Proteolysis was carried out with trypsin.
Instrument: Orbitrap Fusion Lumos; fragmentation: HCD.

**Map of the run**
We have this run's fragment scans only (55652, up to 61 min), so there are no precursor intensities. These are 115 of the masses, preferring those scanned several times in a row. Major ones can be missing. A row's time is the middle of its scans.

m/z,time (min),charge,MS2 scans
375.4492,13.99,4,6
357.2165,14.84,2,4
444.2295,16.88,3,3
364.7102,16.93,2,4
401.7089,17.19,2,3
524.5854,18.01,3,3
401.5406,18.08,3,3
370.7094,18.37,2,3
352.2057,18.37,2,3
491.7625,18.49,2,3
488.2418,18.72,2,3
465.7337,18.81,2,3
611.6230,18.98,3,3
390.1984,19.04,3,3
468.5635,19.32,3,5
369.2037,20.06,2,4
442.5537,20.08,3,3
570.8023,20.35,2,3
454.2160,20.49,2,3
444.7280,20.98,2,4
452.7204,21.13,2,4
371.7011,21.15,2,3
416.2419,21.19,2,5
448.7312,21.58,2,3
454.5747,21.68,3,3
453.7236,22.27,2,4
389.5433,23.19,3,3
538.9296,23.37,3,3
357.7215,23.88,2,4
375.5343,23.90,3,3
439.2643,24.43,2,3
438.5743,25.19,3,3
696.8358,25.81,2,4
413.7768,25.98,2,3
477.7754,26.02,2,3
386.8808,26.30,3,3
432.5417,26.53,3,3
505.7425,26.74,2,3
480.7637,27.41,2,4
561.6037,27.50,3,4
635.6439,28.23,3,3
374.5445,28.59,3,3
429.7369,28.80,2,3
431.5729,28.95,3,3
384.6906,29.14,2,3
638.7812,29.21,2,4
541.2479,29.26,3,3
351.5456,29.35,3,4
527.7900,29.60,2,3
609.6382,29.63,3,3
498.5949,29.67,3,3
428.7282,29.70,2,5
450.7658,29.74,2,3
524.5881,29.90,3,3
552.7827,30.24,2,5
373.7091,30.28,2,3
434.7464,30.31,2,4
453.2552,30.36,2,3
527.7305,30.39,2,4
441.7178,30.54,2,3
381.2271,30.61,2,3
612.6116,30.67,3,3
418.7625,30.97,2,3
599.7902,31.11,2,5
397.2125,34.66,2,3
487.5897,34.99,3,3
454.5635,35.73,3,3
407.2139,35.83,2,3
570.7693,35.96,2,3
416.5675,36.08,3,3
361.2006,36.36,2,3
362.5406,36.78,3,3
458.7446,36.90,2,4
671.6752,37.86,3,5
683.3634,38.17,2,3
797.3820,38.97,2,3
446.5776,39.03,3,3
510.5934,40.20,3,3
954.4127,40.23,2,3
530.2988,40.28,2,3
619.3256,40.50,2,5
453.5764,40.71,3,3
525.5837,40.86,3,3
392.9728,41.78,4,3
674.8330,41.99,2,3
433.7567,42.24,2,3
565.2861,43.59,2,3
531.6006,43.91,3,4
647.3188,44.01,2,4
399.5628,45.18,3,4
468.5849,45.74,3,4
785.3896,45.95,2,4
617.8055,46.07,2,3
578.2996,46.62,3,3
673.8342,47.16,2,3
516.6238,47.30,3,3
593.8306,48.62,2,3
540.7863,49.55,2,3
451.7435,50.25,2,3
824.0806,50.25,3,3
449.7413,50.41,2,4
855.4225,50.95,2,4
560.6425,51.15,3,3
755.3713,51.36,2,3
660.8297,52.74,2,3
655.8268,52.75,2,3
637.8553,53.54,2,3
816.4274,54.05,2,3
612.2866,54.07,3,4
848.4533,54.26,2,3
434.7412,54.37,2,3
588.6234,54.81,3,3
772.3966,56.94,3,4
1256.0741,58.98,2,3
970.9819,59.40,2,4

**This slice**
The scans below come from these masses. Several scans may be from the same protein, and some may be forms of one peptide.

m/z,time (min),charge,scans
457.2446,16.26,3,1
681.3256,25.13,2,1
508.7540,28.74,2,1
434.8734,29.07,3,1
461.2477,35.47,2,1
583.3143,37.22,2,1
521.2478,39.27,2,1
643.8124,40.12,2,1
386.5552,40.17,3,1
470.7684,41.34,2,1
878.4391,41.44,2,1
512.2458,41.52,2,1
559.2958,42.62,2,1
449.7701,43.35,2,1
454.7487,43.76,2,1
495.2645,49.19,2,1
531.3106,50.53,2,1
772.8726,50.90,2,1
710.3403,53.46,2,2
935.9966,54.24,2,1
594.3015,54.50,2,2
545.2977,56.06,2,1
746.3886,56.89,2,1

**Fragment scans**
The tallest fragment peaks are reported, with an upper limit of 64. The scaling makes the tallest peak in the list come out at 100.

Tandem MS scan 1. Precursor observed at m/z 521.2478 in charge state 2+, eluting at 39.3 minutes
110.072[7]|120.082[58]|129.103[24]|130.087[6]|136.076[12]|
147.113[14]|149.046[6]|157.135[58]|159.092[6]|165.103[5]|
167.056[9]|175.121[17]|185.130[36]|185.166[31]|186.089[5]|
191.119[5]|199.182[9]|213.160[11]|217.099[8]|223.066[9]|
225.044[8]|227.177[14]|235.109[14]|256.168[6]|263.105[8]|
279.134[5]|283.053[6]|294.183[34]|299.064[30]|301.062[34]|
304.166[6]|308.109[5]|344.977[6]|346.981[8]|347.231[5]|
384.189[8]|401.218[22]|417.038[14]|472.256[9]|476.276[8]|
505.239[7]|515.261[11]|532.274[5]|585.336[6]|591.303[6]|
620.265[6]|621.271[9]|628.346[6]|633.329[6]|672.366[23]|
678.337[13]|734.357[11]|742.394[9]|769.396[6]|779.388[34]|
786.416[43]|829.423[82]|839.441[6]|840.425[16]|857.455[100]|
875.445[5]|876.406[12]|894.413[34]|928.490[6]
Ions assigned: 120.082 imm F | 129.103 y1-H2O | 130.087 y1-NH3 | 147.113 y1 | 235.109 a2 | 263.105 b2 | 347.231 y3 | 476.276 y4 | 591.303 y5 | 678.337 y6 | 779.388 y7 | 876.406 y8-H2O | 894.413 y8
Rank 1: FDTSDESLK
Probability correct: 99%
Other candidates: none in contention

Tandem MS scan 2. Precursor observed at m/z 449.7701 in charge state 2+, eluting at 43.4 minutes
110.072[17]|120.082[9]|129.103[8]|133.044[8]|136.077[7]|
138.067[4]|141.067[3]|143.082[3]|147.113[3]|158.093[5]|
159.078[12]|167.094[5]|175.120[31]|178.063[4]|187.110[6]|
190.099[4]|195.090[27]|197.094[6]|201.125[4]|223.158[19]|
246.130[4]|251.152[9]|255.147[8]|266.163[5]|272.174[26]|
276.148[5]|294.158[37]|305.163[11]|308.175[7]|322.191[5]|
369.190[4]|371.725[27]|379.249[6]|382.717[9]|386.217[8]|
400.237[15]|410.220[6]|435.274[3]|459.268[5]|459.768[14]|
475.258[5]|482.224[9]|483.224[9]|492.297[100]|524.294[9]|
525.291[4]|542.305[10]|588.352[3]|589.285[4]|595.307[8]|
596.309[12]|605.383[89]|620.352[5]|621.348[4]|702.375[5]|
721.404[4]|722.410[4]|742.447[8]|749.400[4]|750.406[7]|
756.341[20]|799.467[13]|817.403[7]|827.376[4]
Ions assigned: 110.072 imm H | 120.082 imm F | 129.103 a2 | 158.093 y1-NH3 | 167.094 int. GH-CO | 175.120 y1 | 195.090 int. GH | 223.158 int. HI-CO | 251.152 int. HI | 266.163 a3 | 276.148 b3-H2O | 294.158 b3 | 305.163 y2-NH3 | 308.175 int. GHI | 322.191 y2 | 371.725 y6²⁺ | 400.237 y7²⁺ | 435.274 y3 | 492.297 y4 | 588.352 y5-NH3 | 605.383 y5 | 742.447 y6 | 799.467 y7
Rank 1: VGHIGIFR
Probability correct: 99%
Other candidates: none in contention

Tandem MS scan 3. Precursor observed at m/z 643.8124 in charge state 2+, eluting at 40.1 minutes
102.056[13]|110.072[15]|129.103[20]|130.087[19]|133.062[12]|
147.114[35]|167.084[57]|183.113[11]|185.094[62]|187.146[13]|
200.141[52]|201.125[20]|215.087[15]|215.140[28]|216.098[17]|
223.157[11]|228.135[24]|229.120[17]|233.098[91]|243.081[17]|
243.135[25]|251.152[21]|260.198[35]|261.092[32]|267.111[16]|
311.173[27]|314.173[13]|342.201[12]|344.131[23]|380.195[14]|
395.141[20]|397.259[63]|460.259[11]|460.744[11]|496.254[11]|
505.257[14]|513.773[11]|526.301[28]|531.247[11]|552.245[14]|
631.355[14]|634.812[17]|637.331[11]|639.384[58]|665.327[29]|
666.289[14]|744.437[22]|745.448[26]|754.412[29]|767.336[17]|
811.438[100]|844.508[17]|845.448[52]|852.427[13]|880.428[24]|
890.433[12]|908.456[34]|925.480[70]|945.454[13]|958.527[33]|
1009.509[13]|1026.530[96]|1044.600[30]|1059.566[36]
Ions assigned: 102.056 a1 | 110.072 imm H | 129.103 y1-H2O | 130.087 y1-NH3 | 147.114 y1 | 201.125 int. DL-CO | 215.140 int. LE-CO | 216.098 int. TN | 223.157 int. HL-CO | 229.120 int. DL | 233.098 a2 | 243.081 b2-H2O | 243.135 int. LE | 251.152 int. HL | 260.198 y2 | 261.092 b2 | 267.111 int. EH | 344.131 b3-H2O | 380.195 int. LEH | 397.259 y3 | 505.257 y9-NH3²⁺ | 513.773 y9²⁺ | 526.301 y4 | 634.812 precursor-H2O²⁺ | 639.384 y5 | 754.412 y6 | 811.438 y7 | 908.456 y8-NH3 | 925.480 y8 | 1009.509 y9-NH3 | 1026.530 y9
Rank 1: EMTNGDLEHLK
Probability correct: 99%
Other candidates: none in contention

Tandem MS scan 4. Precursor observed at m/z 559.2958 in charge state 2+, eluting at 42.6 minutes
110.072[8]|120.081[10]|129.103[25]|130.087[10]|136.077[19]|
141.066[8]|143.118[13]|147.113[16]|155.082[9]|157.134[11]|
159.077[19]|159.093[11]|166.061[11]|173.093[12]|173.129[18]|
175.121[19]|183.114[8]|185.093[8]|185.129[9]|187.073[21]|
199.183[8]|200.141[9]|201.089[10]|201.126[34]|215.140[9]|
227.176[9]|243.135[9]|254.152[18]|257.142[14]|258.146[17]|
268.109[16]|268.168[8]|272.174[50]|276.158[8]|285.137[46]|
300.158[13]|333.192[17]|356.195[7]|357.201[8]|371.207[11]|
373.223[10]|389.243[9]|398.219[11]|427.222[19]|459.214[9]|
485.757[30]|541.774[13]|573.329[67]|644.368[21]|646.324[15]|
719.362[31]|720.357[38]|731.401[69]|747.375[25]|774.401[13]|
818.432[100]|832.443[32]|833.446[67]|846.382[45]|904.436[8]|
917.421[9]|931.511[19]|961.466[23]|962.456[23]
Ions assigned: 129.103 y1-H2O | 130.087 y1-NH3 | 147.113 y1 | 159.077 a2 | 187.073 b2 | 258.146 y2-H2O | 276.158 y2 | 300.158 b3 | 357.201 y7-H2O²⁺ | 389.243 y3 | 427.222 int. PSIE | 573.329 y5 | 644.368 y6 | 731.401 y7 | 818.432 y8 | 931.511 y9
Rank 1: ADLSSAPSIEK
Probability correct: 99%
Other candidates: none in contention

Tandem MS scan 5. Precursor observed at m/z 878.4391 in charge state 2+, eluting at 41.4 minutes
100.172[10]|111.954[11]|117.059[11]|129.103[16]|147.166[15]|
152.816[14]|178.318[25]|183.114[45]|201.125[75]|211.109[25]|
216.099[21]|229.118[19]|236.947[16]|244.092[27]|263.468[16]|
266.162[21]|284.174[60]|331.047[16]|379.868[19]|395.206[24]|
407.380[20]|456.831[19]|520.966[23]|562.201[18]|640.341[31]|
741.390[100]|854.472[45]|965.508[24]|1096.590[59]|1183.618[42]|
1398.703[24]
Ions assigned: 129.103 y1-H2O | 201.125 a2 | 211.109 b2-H2O | 216.099 int. NT | 229.118 b2 | 244.092 int. EN | 266.162 y2-H2O | 284.174 y2 | 395.206 y3-H2O | 640.341 y5 | 741.390 y6 | 854.472 y7 | 965.508 y8-NH3 | 1096.590 y9 | 1183.618 y10 | 1398.703 y12
Rank 1: EVENTSNQITNLEHK
Probability correct: 99%
Other candidates: none in contention

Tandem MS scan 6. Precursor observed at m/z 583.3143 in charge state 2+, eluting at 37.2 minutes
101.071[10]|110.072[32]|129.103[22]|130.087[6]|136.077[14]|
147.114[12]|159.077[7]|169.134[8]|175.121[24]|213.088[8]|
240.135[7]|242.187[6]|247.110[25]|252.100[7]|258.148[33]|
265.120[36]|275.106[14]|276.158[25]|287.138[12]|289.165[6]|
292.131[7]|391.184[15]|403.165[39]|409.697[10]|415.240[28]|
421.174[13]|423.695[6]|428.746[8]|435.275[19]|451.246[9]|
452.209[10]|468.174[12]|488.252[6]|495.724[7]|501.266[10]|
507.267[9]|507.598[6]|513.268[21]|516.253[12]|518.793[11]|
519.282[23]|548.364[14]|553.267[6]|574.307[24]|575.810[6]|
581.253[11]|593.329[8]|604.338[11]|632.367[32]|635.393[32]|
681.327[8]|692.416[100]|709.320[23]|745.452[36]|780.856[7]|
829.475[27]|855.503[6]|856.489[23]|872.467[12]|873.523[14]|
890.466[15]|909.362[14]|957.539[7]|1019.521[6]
Ions assigned: 101.071 imm Q | 129.103 y1-H2O | 130.087 y1-NH3 | 136.077 imm Y | 147.114 y1 | 242.187 int. LK | 258.148 y2-H2O | 265.120 a2 | 275.106 b2-H2O | 276.158 y2 | 292.131 int. YQ | 391.184 y3 | 403.165 b3-H2O | 421.174 b3 | 428.746 y7-NH3²⁺ | 501.266 y4-H2O | 516.253 b4-H2O | 518.793 y8²⁺ | 519.282 y4 | 574.307 precursor-H2O²⁺ | 632.367 y5 | 745.452 y6 | 855.503 y7-H2O | 856.489 y7-NH3 | 872.467 b7-H2O | 890.466 b7 | 1019.521 b8
Rank 1: EYQLLKDEK
Probability correct: 99%
Other candidates: none in contention

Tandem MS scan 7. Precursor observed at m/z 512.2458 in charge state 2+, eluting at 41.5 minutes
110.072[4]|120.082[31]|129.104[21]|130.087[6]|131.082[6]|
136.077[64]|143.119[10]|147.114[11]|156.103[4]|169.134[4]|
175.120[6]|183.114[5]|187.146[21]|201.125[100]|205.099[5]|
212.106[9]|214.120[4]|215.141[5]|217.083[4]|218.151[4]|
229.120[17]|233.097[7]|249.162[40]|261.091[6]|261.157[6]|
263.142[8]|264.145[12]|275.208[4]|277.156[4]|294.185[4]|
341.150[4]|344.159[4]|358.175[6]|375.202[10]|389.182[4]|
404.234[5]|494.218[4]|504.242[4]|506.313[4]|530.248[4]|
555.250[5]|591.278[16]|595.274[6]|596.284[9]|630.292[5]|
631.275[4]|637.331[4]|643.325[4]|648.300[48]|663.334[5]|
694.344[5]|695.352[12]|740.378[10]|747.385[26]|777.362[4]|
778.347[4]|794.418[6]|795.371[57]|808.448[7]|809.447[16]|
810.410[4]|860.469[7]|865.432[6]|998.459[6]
Ions assigned: 120.082 imm F | 129.104 y1-H2O | 130.087 y1-NH3 | 147.114 y1 | 201.125 a2 | 205.099 int. FG | 217.083 int. SE | 229.120 b2 | 261.157 y2 | 358.175 b3-H2O | 375.202 y3 | 389.182 y7-H2O²⁺ | 504.242 y4 | 591.278 y5 | 630.292 y6-H2O | 631.275 b6-H2O | 648.300 y6 | 777.362 y7-H2O | 778.347 y7-NH3 | 795.371 y7
Rank 1: DIFGSENNK
Probability correct: 99%
Other candidates: none in contention

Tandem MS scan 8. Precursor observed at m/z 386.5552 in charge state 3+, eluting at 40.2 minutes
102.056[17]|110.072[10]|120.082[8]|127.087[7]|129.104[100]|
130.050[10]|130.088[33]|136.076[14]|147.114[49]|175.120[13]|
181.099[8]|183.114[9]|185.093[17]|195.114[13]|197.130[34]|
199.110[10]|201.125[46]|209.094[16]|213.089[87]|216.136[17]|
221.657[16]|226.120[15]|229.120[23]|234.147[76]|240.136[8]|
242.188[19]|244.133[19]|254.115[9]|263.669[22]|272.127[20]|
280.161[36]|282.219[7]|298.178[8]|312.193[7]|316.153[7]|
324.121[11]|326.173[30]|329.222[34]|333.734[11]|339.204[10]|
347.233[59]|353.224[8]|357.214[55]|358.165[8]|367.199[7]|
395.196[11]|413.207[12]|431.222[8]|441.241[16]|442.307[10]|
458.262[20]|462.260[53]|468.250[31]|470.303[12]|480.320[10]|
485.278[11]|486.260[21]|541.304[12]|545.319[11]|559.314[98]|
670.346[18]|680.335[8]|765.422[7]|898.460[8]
Ions assigned: 102.056 imm E | 129.104 y1-H2O | 130.088 y1-NH3 | 147.114 y1 | 183.114 int. LS-H2O | 185.093 int. PD-CO | 201.125 int. LS | 213.089 int. PD | 216.136 y2-H2O | 229.120 int. DI | 234.147 y2 | 242.188 b2 | 244.133 int. KD | 280.161 y5²⁺ | 316.153 int. DLS | 326.173 int. PDL | 329.222 a3 | 339.204 b3-H2O | 347.233 y3 | 357.214 b3 | 358.165 int. DIE | 413.207 int. PDLS | 442.307 a4 | 462.260 y4 | 470.303 b4 | 486.260 int. KDIE | 541.304 y5-H2O | 559.314 y5 | 670.346 y6-H2O | 898.460 y8-H2O
Rank 1: IKDIEPDLSK
Probability correct: 99%
Other candidates: none in contention

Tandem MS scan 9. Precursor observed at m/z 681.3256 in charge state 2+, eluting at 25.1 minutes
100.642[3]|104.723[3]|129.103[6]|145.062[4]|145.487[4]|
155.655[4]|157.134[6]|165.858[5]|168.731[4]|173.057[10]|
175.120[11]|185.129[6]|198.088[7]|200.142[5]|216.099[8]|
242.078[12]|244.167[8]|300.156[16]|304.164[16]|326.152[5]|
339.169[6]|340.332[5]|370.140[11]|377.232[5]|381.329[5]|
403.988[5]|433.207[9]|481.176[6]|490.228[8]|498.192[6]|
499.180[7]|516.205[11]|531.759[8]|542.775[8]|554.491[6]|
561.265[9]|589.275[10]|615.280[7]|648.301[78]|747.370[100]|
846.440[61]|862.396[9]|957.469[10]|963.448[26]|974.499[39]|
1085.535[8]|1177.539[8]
Ions assigned: 145.062 a2 | 173.057 b2 | 175.120 y1 | 198.088 int. SQ-H2O | 216.099 int. SQ | 242.078 b3-H2O | 304.164 y2 | 370.140 b4-H2O | 433.207 y3 | 498.192 b5-H2O | 499.180 b5-NH3 | 516.205 b5 | 542.775 y9-H2O²⁺ | 561.265 y4 | 615.280 b6 | 648.301 y5 | 747.370 y6 | 846.440 y7 | 957.469 y8-NH3 | 974.499 y8 | 1085.535 y9-NH3
Rank 1: DGSQQVVSQEER
Probability correct: 99%
Other candidates: none in contention

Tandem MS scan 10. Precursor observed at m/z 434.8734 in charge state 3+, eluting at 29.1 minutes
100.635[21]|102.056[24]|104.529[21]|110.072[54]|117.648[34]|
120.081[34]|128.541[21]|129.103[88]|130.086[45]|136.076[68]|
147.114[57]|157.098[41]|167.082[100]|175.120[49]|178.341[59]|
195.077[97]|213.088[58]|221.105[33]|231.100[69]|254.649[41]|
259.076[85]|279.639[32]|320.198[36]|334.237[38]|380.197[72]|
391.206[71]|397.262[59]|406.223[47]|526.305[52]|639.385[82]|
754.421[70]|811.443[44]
Against scan 3, this peptide measures about 15.99 Da heavier. Recurring here: scan 3's y1, y3, y4, y5, y6 and y7.
Ions assigned: 102.056 a1 | 110.072 imm H | 129.103 y1-H2O | 130.086 y1-NH3 | 147.114 y1 | 213.088 b2-CH4SO | 254.649 y4-H2O²⁺ | 259.076 b2-H2O | 320.198 y5²⁺ | 380.197 int. LEH | 397.262 y3 | 406.223 y7²⁺ | 526.305 y4 | 639.385 y5 | 754.421 y6 | 811.443 y7
Rank 1: EM[+15.9949]TNGDLEHLK
Probability correct: 99%
Other candidates: none in contention

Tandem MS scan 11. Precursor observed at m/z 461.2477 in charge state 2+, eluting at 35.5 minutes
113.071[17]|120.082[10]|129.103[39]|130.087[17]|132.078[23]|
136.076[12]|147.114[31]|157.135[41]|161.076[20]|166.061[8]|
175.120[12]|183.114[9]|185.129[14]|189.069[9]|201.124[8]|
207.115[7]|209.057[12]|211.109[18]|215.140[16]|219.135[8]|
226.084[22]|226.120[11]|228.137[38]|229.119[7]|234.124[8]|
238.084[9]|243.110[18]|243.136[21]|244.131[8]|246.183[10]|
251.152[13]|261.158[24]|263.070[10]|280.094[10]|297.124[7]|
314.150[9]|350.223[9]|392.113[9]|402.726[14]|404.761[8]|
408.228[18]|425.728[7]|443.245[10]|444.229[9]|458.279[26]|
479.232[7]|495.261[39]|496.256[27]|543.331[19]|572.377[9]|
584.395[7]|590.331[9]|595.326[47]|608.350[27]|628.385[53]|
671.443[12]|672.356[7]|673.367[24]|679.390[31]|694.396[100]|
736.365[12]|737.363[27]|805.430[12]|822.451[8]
Ions assigned: 120.082 imm F | 129.103 y1-H2O | 130.087 y1-NH3 | 147.114 y1 | 226.084 b2-NH3 | 243.110 b2 | 244.131 y2-NH3 | 261.158 y2 | 297.124 b3-NH3 | 314.150 b3 | 408.228 y3 | 495.261 y4 | 496.256 b5-H2O | 590.331 y5-H2O | 608.350 y5 | 679.390 y6
Rank 1: NQALSFNK
Probability correct: 99%
Other candidates: none in contention

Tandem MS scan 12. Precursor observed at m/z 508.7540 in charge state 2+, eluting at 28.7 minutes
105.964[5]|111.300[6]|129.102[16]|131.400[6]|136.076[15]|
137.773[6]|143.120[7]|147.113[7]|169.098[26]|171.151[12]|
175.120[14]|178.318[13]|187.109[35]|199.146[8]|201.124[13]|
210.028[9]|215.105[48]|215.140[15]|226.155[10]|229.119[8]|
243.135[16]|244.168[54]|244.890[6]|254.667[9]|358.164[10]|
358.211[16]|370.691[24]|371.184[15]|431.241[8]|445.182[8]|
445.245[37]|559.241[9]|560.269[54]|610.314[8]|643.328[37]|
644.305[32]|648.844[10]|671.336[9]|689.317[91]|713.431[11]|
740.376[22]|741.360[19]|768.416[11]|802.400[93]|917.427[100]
Ions assigned: 129.102 y1-H2O | 147.113 y1 | 187.109 a2 | 201.124 int. DL-CO | 215.105 b2 | 215.140 int. LE-CO | 226.155 y2-H2O | 229.119 int. DL | 243.135 int. LE | 244.168 y2 | 358.164 int. DLE | 358.211 y3 | 445.245 y4 | 560.269 y5 | 689.317 y6 | 802.400 y7 | 917.427 y8
Rank 1: VDLEDSNPK
Probability correct: 99%
Other candidates: none in contention

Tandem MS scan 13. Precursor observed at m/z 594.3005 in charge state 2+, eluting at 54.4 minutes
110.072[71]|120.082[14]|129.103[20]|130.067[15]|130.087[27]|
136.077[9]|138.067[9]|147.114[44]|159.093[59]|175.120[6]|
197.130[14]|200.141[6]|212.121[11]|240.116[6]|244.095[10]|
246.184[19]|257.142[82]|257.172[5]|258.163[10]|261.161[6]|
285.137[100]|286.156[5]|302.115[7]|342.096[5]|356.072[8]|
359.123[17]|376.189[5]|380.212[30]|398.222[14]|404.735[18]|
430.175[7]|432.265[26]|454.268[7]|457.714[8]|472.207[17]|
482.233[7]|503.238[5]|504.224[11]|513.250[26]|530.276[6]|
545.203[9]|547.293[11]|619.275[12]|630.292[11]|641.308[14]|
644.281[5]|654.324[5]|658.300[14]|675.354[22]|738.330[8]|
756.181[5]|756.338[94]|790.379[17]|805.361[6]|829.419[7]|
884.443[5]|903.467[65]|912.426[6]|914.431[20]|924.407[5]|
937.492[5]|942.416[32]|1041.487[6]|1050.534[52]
Ions assigned: 110.072 imm H | 120.082 imm F | 129.103 y1-H2O | 130.087 y1-NH3 | 147.114 y1 | 159.093 imm W | 244.095 int. DQ | 246.184 y2 | 257.142 a2 | 258.163 int. WV-CO | 261.161 int. FL | 285.137 b2 | 286.156 int. WV | 302.115 int. DW | 359.123 int. DQD | 376.189 int. FLD | 380.212 b3-H2O | 398.222 b3 | 430.175 int. QDW | 432.265 y3 | 472.207 int. LDQD | 513.250 b4 | 545.203 int. DQDW | 547.293 y4 | 641.308 b5 | 675.354 y5 | 738.330 b6-H2O | 756.338 b6 | 790.379 y6 | 903.467 y7 | 924.407 b7-H2O | 942.416 b7 | 1041.487 b8 | 1050.534 y8
Rank 1: HFLDQDWVK
Probability correct: 99%
Other candidates: none in contention

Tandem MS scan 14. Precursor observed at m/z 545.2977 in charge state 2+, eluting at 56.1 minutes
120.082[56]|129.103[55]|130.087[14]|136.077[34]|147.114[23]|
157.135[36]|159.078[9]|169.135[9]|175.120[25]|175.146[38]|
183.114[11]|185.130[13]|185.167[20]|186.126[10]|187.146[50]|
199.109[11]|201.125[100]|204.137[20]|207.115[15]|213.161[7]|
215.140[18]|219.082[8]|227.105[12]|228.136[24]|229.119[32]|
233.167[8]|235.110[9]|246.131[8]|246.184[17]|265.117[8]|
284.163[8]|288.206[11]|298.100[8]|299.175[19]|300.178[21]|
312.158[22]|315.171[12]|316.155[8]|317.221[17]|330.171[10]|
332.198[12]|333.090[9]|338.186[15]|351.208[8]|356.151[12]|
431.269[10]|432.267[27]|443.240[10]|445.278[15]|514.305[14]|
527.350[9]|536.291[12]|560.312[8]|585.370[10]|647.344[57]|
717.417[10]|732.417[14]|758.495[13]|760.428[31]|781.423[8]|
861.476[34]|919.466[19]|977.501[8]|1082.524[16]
Ions assigned: 129.103 y1-H2O | 130.087 y1-NH3 | 147.114 y1 | 186.126 y2-H2O | 201.125 a2 | 204.137 y2 | 229.119 b2 | 299.175 int. LQG | 312.158 b3-H2O | 315.171 y3-NH3 | 316.155 int. LSD | 330.171 b3 | 332.198 y3 | 445.278 y4 | 536.291 precursor-H2O²⁺ | 560.312 y5 | 647.344 y6 | 760.428 y7 | 861.476 y8
Rank 1: DLTLSDLQGK
Probability correct: 99%
Other candidates: none in contention

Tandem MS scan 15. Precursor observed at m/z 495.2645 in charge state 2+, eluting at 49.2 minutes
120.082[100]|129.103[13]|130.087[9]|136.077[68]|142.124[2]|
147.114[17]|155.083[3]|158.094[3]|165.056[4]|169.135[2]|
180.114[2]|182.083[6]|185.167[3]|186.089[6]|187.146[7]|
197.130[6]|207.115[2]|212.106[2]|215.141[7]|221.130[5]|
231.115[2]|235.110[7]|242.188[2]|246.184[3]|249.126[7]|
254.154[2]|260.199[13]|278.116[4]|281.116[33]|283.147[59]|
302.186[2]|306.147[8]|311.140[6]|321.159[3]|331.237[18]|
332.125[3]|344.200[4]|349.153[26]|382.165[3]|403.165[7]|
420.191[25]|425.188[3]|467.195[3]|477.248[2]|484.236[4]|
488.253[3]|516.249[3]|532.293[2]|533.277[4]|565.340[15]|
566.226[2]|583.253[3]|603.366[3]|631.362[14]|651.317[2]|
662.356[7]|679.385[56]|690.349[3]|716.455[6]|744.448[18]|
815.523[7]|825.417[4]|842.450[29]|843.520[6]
Ions assigned: 120.082 imm F | 129.103 y1-H2O | 130.087 y1-NH3 | 136.077 imm Y | 147.114 y1 | 158.094 int. NA-CO | 186.089 int. NA | 207.115 int. AY-CO | 235.110 int. AY | 242.188 y2-H2O | 260.199 y2 | 278.116 int. YN | 283.147 a2 | 306.147 int. AYA | 311.140 b2 | 331.237 y3 | 349.153 int. YNA | 420.191 int. NAYA | 425.188 b3 | 565.340 y5 | 662.356 y6-NH3 | 679.385 y6 | 825.417 y7-NH3 | 842.450 y7
Rank 1: FYNAYALK
Probability correct: 99%
Other candidates: none in contention
Likely interfering peptide: LRDFVLVK (2+), giving 246.184 y2 | 532.293 b4 | 631.362 b5 | 744.448 b6 | 843.520 b7

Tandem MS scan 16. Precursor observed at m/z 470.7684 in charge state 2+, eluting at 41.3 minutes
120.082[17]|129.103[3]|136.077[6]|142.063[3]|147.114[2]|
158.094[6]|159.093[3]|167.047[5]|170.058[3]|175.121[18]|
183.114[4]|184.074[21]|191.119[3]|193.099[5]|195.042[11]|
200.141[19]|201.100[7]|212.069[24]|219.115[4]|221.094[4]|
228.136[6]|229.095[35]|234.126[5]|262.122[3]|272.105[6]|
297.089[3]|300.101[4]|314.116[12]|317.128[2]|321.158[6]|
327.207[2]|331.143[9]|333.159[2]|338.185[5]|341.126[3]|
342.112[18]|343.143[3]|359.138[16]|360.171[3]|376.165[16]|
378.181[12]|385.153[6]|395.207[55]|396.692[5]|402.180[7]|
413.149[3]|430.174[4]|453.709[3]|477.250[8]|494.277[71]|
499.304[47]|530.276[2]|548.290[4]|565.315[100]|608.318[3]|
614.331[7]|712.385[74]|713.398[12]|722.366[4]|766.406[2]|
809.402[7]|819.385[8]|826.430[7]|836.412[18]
Ions assigned: 158.094 y1-NH3 | 175.121 y1 | 200.141 a2 | 228.136 b2 | 327.207 b3 | 499.304 y4 | 614.331 y5 | 713.398 y6
Rank 1: NLVDPQVR
Probability correct: 95%
Other candidates: none in contention
Likely interfering peptide: NNFAVGYR (2+), giving 229.095 b2 | 338.185 y2 | 376.165 b3 | 395.207 y3 | 494.277 y4 | 565.315 y5 | 712.385 y6 | 826.430 y7

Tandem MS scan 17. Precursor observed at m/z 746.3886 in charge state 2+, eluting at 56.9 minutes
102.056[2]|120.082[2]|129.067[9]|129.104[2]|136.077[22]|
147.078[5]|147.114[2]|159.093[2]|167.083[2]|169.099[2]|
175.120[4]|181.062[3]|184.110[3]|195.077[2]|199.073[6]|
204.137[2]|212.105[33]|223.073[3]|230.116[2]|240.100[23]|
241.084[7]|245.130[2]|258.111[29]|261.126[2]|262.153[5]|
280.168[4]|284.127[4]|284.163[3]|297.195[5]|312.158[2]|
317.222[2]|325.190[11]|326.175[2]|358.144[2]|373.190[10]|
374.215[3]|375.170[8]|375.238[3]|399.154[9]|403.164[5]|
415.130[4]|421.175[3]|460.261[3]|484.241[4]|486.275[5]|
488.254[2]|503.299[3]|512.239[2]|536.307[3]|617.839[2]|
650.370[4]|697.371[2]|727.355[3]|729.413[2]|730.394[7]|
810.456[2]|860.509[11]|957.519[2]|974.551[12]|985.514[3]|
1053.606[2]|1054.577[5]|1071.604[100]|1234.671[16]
Ions assigned: 102.056 a1 | 120.082 imm F | 136.077 imm Y | 175.120 y1 | 184.110 int. PN-CO | 212.105 int. PN | 230.116 a2 | 240.100 b2-H2O | 241.084 b2-NH3 | 245.130 y2-NH3 | 258.111 b2 | 261.126 int. YP | 262.153 y2 | 325.190 int. PNI | 373.190 int. PFQ | 374.215 y6²⁺ | 375.170 int. YPN | 375.238 y3 | 403.164 b3-H2O | 421.175 b3 | 486.275 y4-NH3 | 488.254 int. YPNI | 503.299 y4 | 536.307 y9²⁺ | 617.839 y10²⁺ | 650.370 y5 | 697.371 int. PNIPFQ | 727.355 b6-H2O | 729.413 y6-H2O | 730.394 y6-NH3 | 860.509 y7 | 957.519 y8-NH3 | 974.551 y8 | 1054.577 y9-NH3 | 1071.604 y9 | 1234.671 y10
Rank 1: EQYPNIPFQISR
Probability correct: 99%
Other candidates: none in contention

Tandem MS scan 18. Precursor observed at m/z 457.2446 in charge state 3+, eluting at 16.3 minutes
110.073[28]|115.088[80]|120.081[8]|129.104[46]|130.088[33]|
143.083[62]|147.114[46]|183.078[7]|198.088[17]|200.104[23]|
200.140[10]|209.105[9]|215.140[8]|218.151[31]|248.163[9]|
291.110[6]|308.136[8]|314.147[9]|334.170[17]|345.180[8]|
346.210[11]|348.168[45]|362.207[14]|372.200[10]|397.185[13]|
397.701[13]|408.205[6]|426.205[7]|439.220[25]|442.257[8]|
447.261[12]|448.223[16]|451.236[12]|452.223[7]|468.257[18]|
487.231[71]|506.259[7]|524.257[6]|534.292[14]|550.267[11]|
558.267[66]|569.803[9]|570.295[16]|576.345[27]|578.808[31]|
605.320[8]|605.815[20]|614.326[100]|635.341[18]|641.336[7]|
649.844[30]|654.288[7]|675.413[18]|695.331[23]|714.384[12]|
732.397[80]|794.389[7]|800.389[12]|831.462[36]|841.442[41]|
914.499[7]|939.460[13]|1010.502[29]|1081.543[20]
Ions assigned: 110.073 imm H | 129.104 y1-H2O | 130.088 y1-NH3 | 147.114 y1 | 248.163 y2 | 345.180 y3-NH3 | 348.168 b6²⁺ | 362.207 y3 | 372.200 b3 | 397.701 b7²⁺ | 439.220 b8-H2O²⁺ | 442.257 y8²⁺ | 448.223 b8²⁺ | 451.236 precursor-H2O³⁺ | 487.231 b4 | 558.267 b5 | 576.345 y5 | 675.413 y6 | 695.331 b6 | 794.389 b7
Rank 1: RTNDAHVTINTK
Probability correct: 90%
Other candidates: none in contention

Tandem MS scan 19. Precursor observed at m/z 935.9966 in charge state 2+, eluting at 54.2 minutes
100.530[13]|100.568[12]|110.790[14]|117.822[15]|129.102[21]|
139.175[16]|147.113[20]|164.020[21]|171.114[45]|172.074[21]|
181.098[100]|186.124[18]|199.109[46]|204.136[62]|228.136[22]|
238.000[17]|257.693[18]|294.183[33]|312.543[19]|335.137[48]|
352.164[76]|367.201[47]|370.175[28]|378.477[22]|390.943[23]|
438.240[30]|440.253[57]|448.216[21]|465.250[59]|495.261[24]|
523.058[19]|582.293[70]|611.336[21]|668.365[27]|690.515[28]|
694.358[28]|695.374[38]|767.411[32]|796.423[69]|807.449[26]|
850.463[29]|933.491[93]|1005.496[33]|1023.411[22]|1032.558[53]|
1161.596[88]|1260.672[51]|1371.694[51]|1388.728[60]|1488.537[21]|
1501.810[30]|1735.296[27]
Ions assigned: 129.102 y1-H2O | 147.113 y1 | 171.114 int. PT-CO | 172.074 b2 | 181.098 int. PT-H2O | 186.124 y2-H2O | 199.109 int. PT | 204.136 y2 | 228.136 int. QV | 352.164 b4-H2O | 367.201 y3 | 370.175 b4 | 438.240 y4 | 440.253 int. PTIQ | 465.250 b5-H2O | 495.261 y5 | 582.293 y6 | 668.365 int. PTIQVE | 695.374 y7 | 796.423 y8 | 850.463 y16²⁺ | 933.491 y9 | 1032.558 y10 | 1161.596 y11 | 1260.672 y12 | 1371.694 y13-NH3 | 1388.728 y13 | 1501.810 y14
Rank 1: GNPTIQVEVHTISGAYGK
Probability correct: 99%
Other candidates: none in contention

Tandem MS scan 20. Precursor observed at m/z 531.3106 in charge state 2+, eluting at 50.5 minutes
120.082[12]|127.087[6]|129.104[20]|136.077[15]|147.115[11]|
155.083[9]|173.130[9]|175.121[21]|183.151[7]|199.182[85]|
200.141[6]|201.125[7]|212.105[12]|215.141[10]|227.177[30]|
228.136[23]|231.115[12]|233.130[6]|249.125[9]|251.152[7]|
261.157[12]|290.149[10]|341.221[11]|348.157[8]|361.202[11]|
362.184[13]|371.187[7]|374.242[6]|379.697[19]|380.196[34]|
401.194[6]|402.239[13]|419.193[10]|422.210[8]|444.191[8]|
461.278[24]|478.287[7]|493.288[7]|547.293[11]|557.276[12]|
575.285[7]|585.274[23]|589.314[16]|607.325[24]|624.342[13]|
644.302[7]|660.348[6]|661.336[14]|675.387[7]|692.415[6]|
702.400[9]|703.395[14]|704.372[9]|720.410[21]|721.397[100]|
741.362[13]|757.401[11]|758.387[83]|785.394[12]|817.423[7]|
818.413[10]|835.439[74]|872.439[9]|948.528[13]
Ions assigned: 129.104 y1-H2O | 136.077 imm Y | 147.115 y1 | 173.130 int. SL-CO | 199.182 a2 | 200.141 int. IN-CO | 201.125 int. SL | 212.105 int. NP | 227.177 b2 | 228.136 int. IN | 261.157 y2 | 341.221 b3 | 348.157 int. PYS | 361.202 y6²⁺ | 374.242 y3 | 461.278 y4 | 575.285 int. PYSLN | 624.342 y5 | 704.372 y6-NH3 | 721.397 y6 | 817.423 y7-H2O | 818.413 y7-NH3 | 835.439 y7 | 948.528 y8
Rank 1: IINPYSLNK
Probability correct: 99%
Other candidates: none in contention

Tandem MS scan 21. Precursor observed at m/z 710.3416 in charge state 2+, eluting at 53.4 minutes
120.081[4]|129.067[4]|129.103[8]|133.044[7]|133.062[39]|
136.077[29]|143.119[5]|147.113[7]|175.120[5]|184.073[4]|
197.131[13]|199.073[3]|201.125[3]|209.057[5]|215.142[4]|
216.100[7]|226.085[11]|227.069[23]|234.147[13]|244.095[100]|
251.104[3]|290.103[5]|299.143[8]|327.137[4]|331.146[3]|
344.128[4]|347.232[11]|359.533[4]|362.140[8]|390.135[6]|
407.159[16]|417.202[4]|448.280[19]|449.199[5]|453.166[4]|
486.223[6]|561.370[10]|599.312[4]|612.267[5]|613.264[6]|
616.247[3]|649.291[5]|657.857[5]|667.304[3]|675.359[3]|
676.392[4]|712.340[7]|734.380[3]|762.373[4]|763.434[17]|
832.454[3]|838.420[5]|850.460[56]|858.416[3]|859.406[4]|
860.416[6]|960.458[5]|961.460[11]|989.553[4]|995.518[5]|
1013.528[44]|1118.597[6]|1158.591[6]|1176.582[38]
Ions assigned: 129.103 y1-H2O | 136.077 imm Y | 147.113 y1 | 197.131 int. IT-H2O | 201.125 int. LS | 215.142 int. IT | 216.100 a2 | 226.085 b2-H2O | 227.069 b2-NH3 | 234.147 y2 | 244.095 b2 | 251.104 int. YS | 290.103 int. SSD | 299.143 int. YY-CO | 327.137 int. YY | 347.232 y3 | 390.135 b3-NH3 | 407.159 b3 | 417.202 int. SDIT | 448.280 y4 | 453.166 int. YSSD | 561.370 y5 | 676.392 y6 | 763.434 y7 | 832.454 y8-H2O | 850.460 y8 | 995.518 y9-H2O | 1013.528 y9 | 1158.591 y10-H2O | 1176.582 y10
Rank 1: DQYYSSDITLSK
Probability correct: 99%
Other candidates: none in contention

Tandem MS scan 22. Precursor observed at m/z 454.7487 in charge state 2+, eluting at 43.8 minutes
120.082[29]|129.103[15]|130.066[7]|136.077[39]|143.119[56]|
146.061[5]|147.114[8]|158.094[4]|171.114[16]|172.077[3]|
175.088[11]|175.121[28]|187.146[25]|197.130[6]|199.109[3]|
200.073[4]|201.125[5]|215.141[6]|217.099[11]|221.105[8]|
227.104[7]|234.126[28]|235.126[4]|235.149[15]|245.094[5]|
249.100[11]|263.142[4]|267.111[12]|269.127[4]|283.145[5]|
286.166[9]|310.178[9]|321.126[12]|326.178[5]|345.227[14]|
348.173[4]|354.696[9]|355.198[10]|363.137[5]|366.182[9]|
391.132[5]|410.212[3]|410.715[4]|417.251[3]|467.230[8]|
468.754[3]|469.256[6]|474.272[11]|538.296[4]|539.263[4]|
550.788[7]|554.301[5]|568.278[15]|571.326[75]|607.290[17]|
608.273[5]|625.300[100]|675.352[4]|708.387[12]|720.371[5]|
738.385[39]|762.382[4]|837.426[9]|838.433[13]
Ions assigned: 136.077 imm Y | 143.119 a2 | 158.094 y1-NH3 | 171.114 b2 | 175.121 y1 | 467.230 y3 | 568.278 y4 | 607.290 y5-H2O | 608.273 y5-NH3 | 625.300 y5 | 720.371 y6-H2O | 738.385 y6
Rank 1: GLIGTYER
Probability correct: 99%
Other candidates: none in contention
Likely interfering peptide: NFYVEHPEVAR (3+), giving 345.227 y3 | 474.272 y4 | 571.326 y5 | 708.387 y6 | 837.426 y7

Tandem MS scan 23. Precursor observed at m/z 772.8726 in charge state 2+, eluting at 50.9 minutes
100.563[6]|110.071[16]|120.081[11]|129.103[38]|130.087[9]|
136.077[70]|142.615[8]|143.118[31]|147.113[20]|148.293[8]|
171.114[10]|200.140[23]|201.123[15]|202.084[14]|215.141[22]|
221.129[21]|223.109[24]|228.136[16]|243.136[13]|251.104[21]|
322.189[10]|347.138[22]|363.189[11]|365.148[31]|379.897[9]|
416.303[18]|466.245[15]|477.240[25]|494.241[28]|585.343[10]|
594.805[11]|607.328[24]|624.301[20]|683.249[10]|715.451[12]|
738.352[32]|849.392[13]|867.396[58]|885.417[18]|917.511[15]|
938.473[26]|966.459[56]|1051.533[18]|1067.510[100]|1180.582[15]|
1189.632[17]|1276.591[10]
Ions assigned: 120.081 imm F | 129.103 y1-H2O | 130.087 y1-NH3 | 136.077 imm Y | 147.113 y1 | 200.140 int. NL-CO | 201.123 int. TV | 202.084 int. SN | 215.141 int. LT | 223.109 a2 | 228.136 int. NL | 251.104 b2 | 347.138 b3-H2O | 363.189 y3 | 365.148 b3 | 624.301 y5 | 738.352 y6 | 867.396 y7 | 966.459 y8 | 1067.510 y9 | 1180.582 y10
Rank 1: YSNLTVENFNSEK
Probability correct: 99%
Other candidates: none in contention

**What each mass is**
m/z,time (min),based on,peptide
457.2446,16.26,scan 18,RTNDAHVTINTK
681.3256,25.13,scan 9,DGSQQVVSQEER
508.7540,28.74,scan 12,VDLEDSNPK
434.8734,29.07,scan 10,EM[+15.9949]TNGDLEHLK
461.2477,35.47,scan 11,NQALSFNK
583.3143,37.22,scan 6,EYQLLKDEK
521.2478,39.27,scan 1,FDTSDESLK
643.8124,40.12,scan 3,EMTNGDLEHLK
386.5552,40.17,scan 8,IKDIEPDLSK
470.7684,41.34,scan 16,NLVDPQVR
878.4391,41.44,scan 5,EVENTSNQITNLEHK
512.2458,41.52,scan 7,DIFGSENNK
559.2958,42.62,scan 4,ADLSSAPSIEK
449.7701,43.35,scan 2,VGHIGIFR
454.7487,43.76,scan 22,GLIGTYER
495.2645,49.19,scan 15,FYNAYALK
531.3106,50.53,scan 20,IINPYSLNK
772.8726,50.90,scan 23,YSNLTVENFNSEK
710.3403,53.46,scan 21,DQYYSSDITLSK
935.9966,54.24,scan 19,GNPTIQVEVHTISGAYGK
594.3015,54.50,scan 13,HFLDQDWVK
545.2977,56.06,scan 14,DLTLSDLQGK
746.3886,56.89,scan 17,EQYPNIPFQISR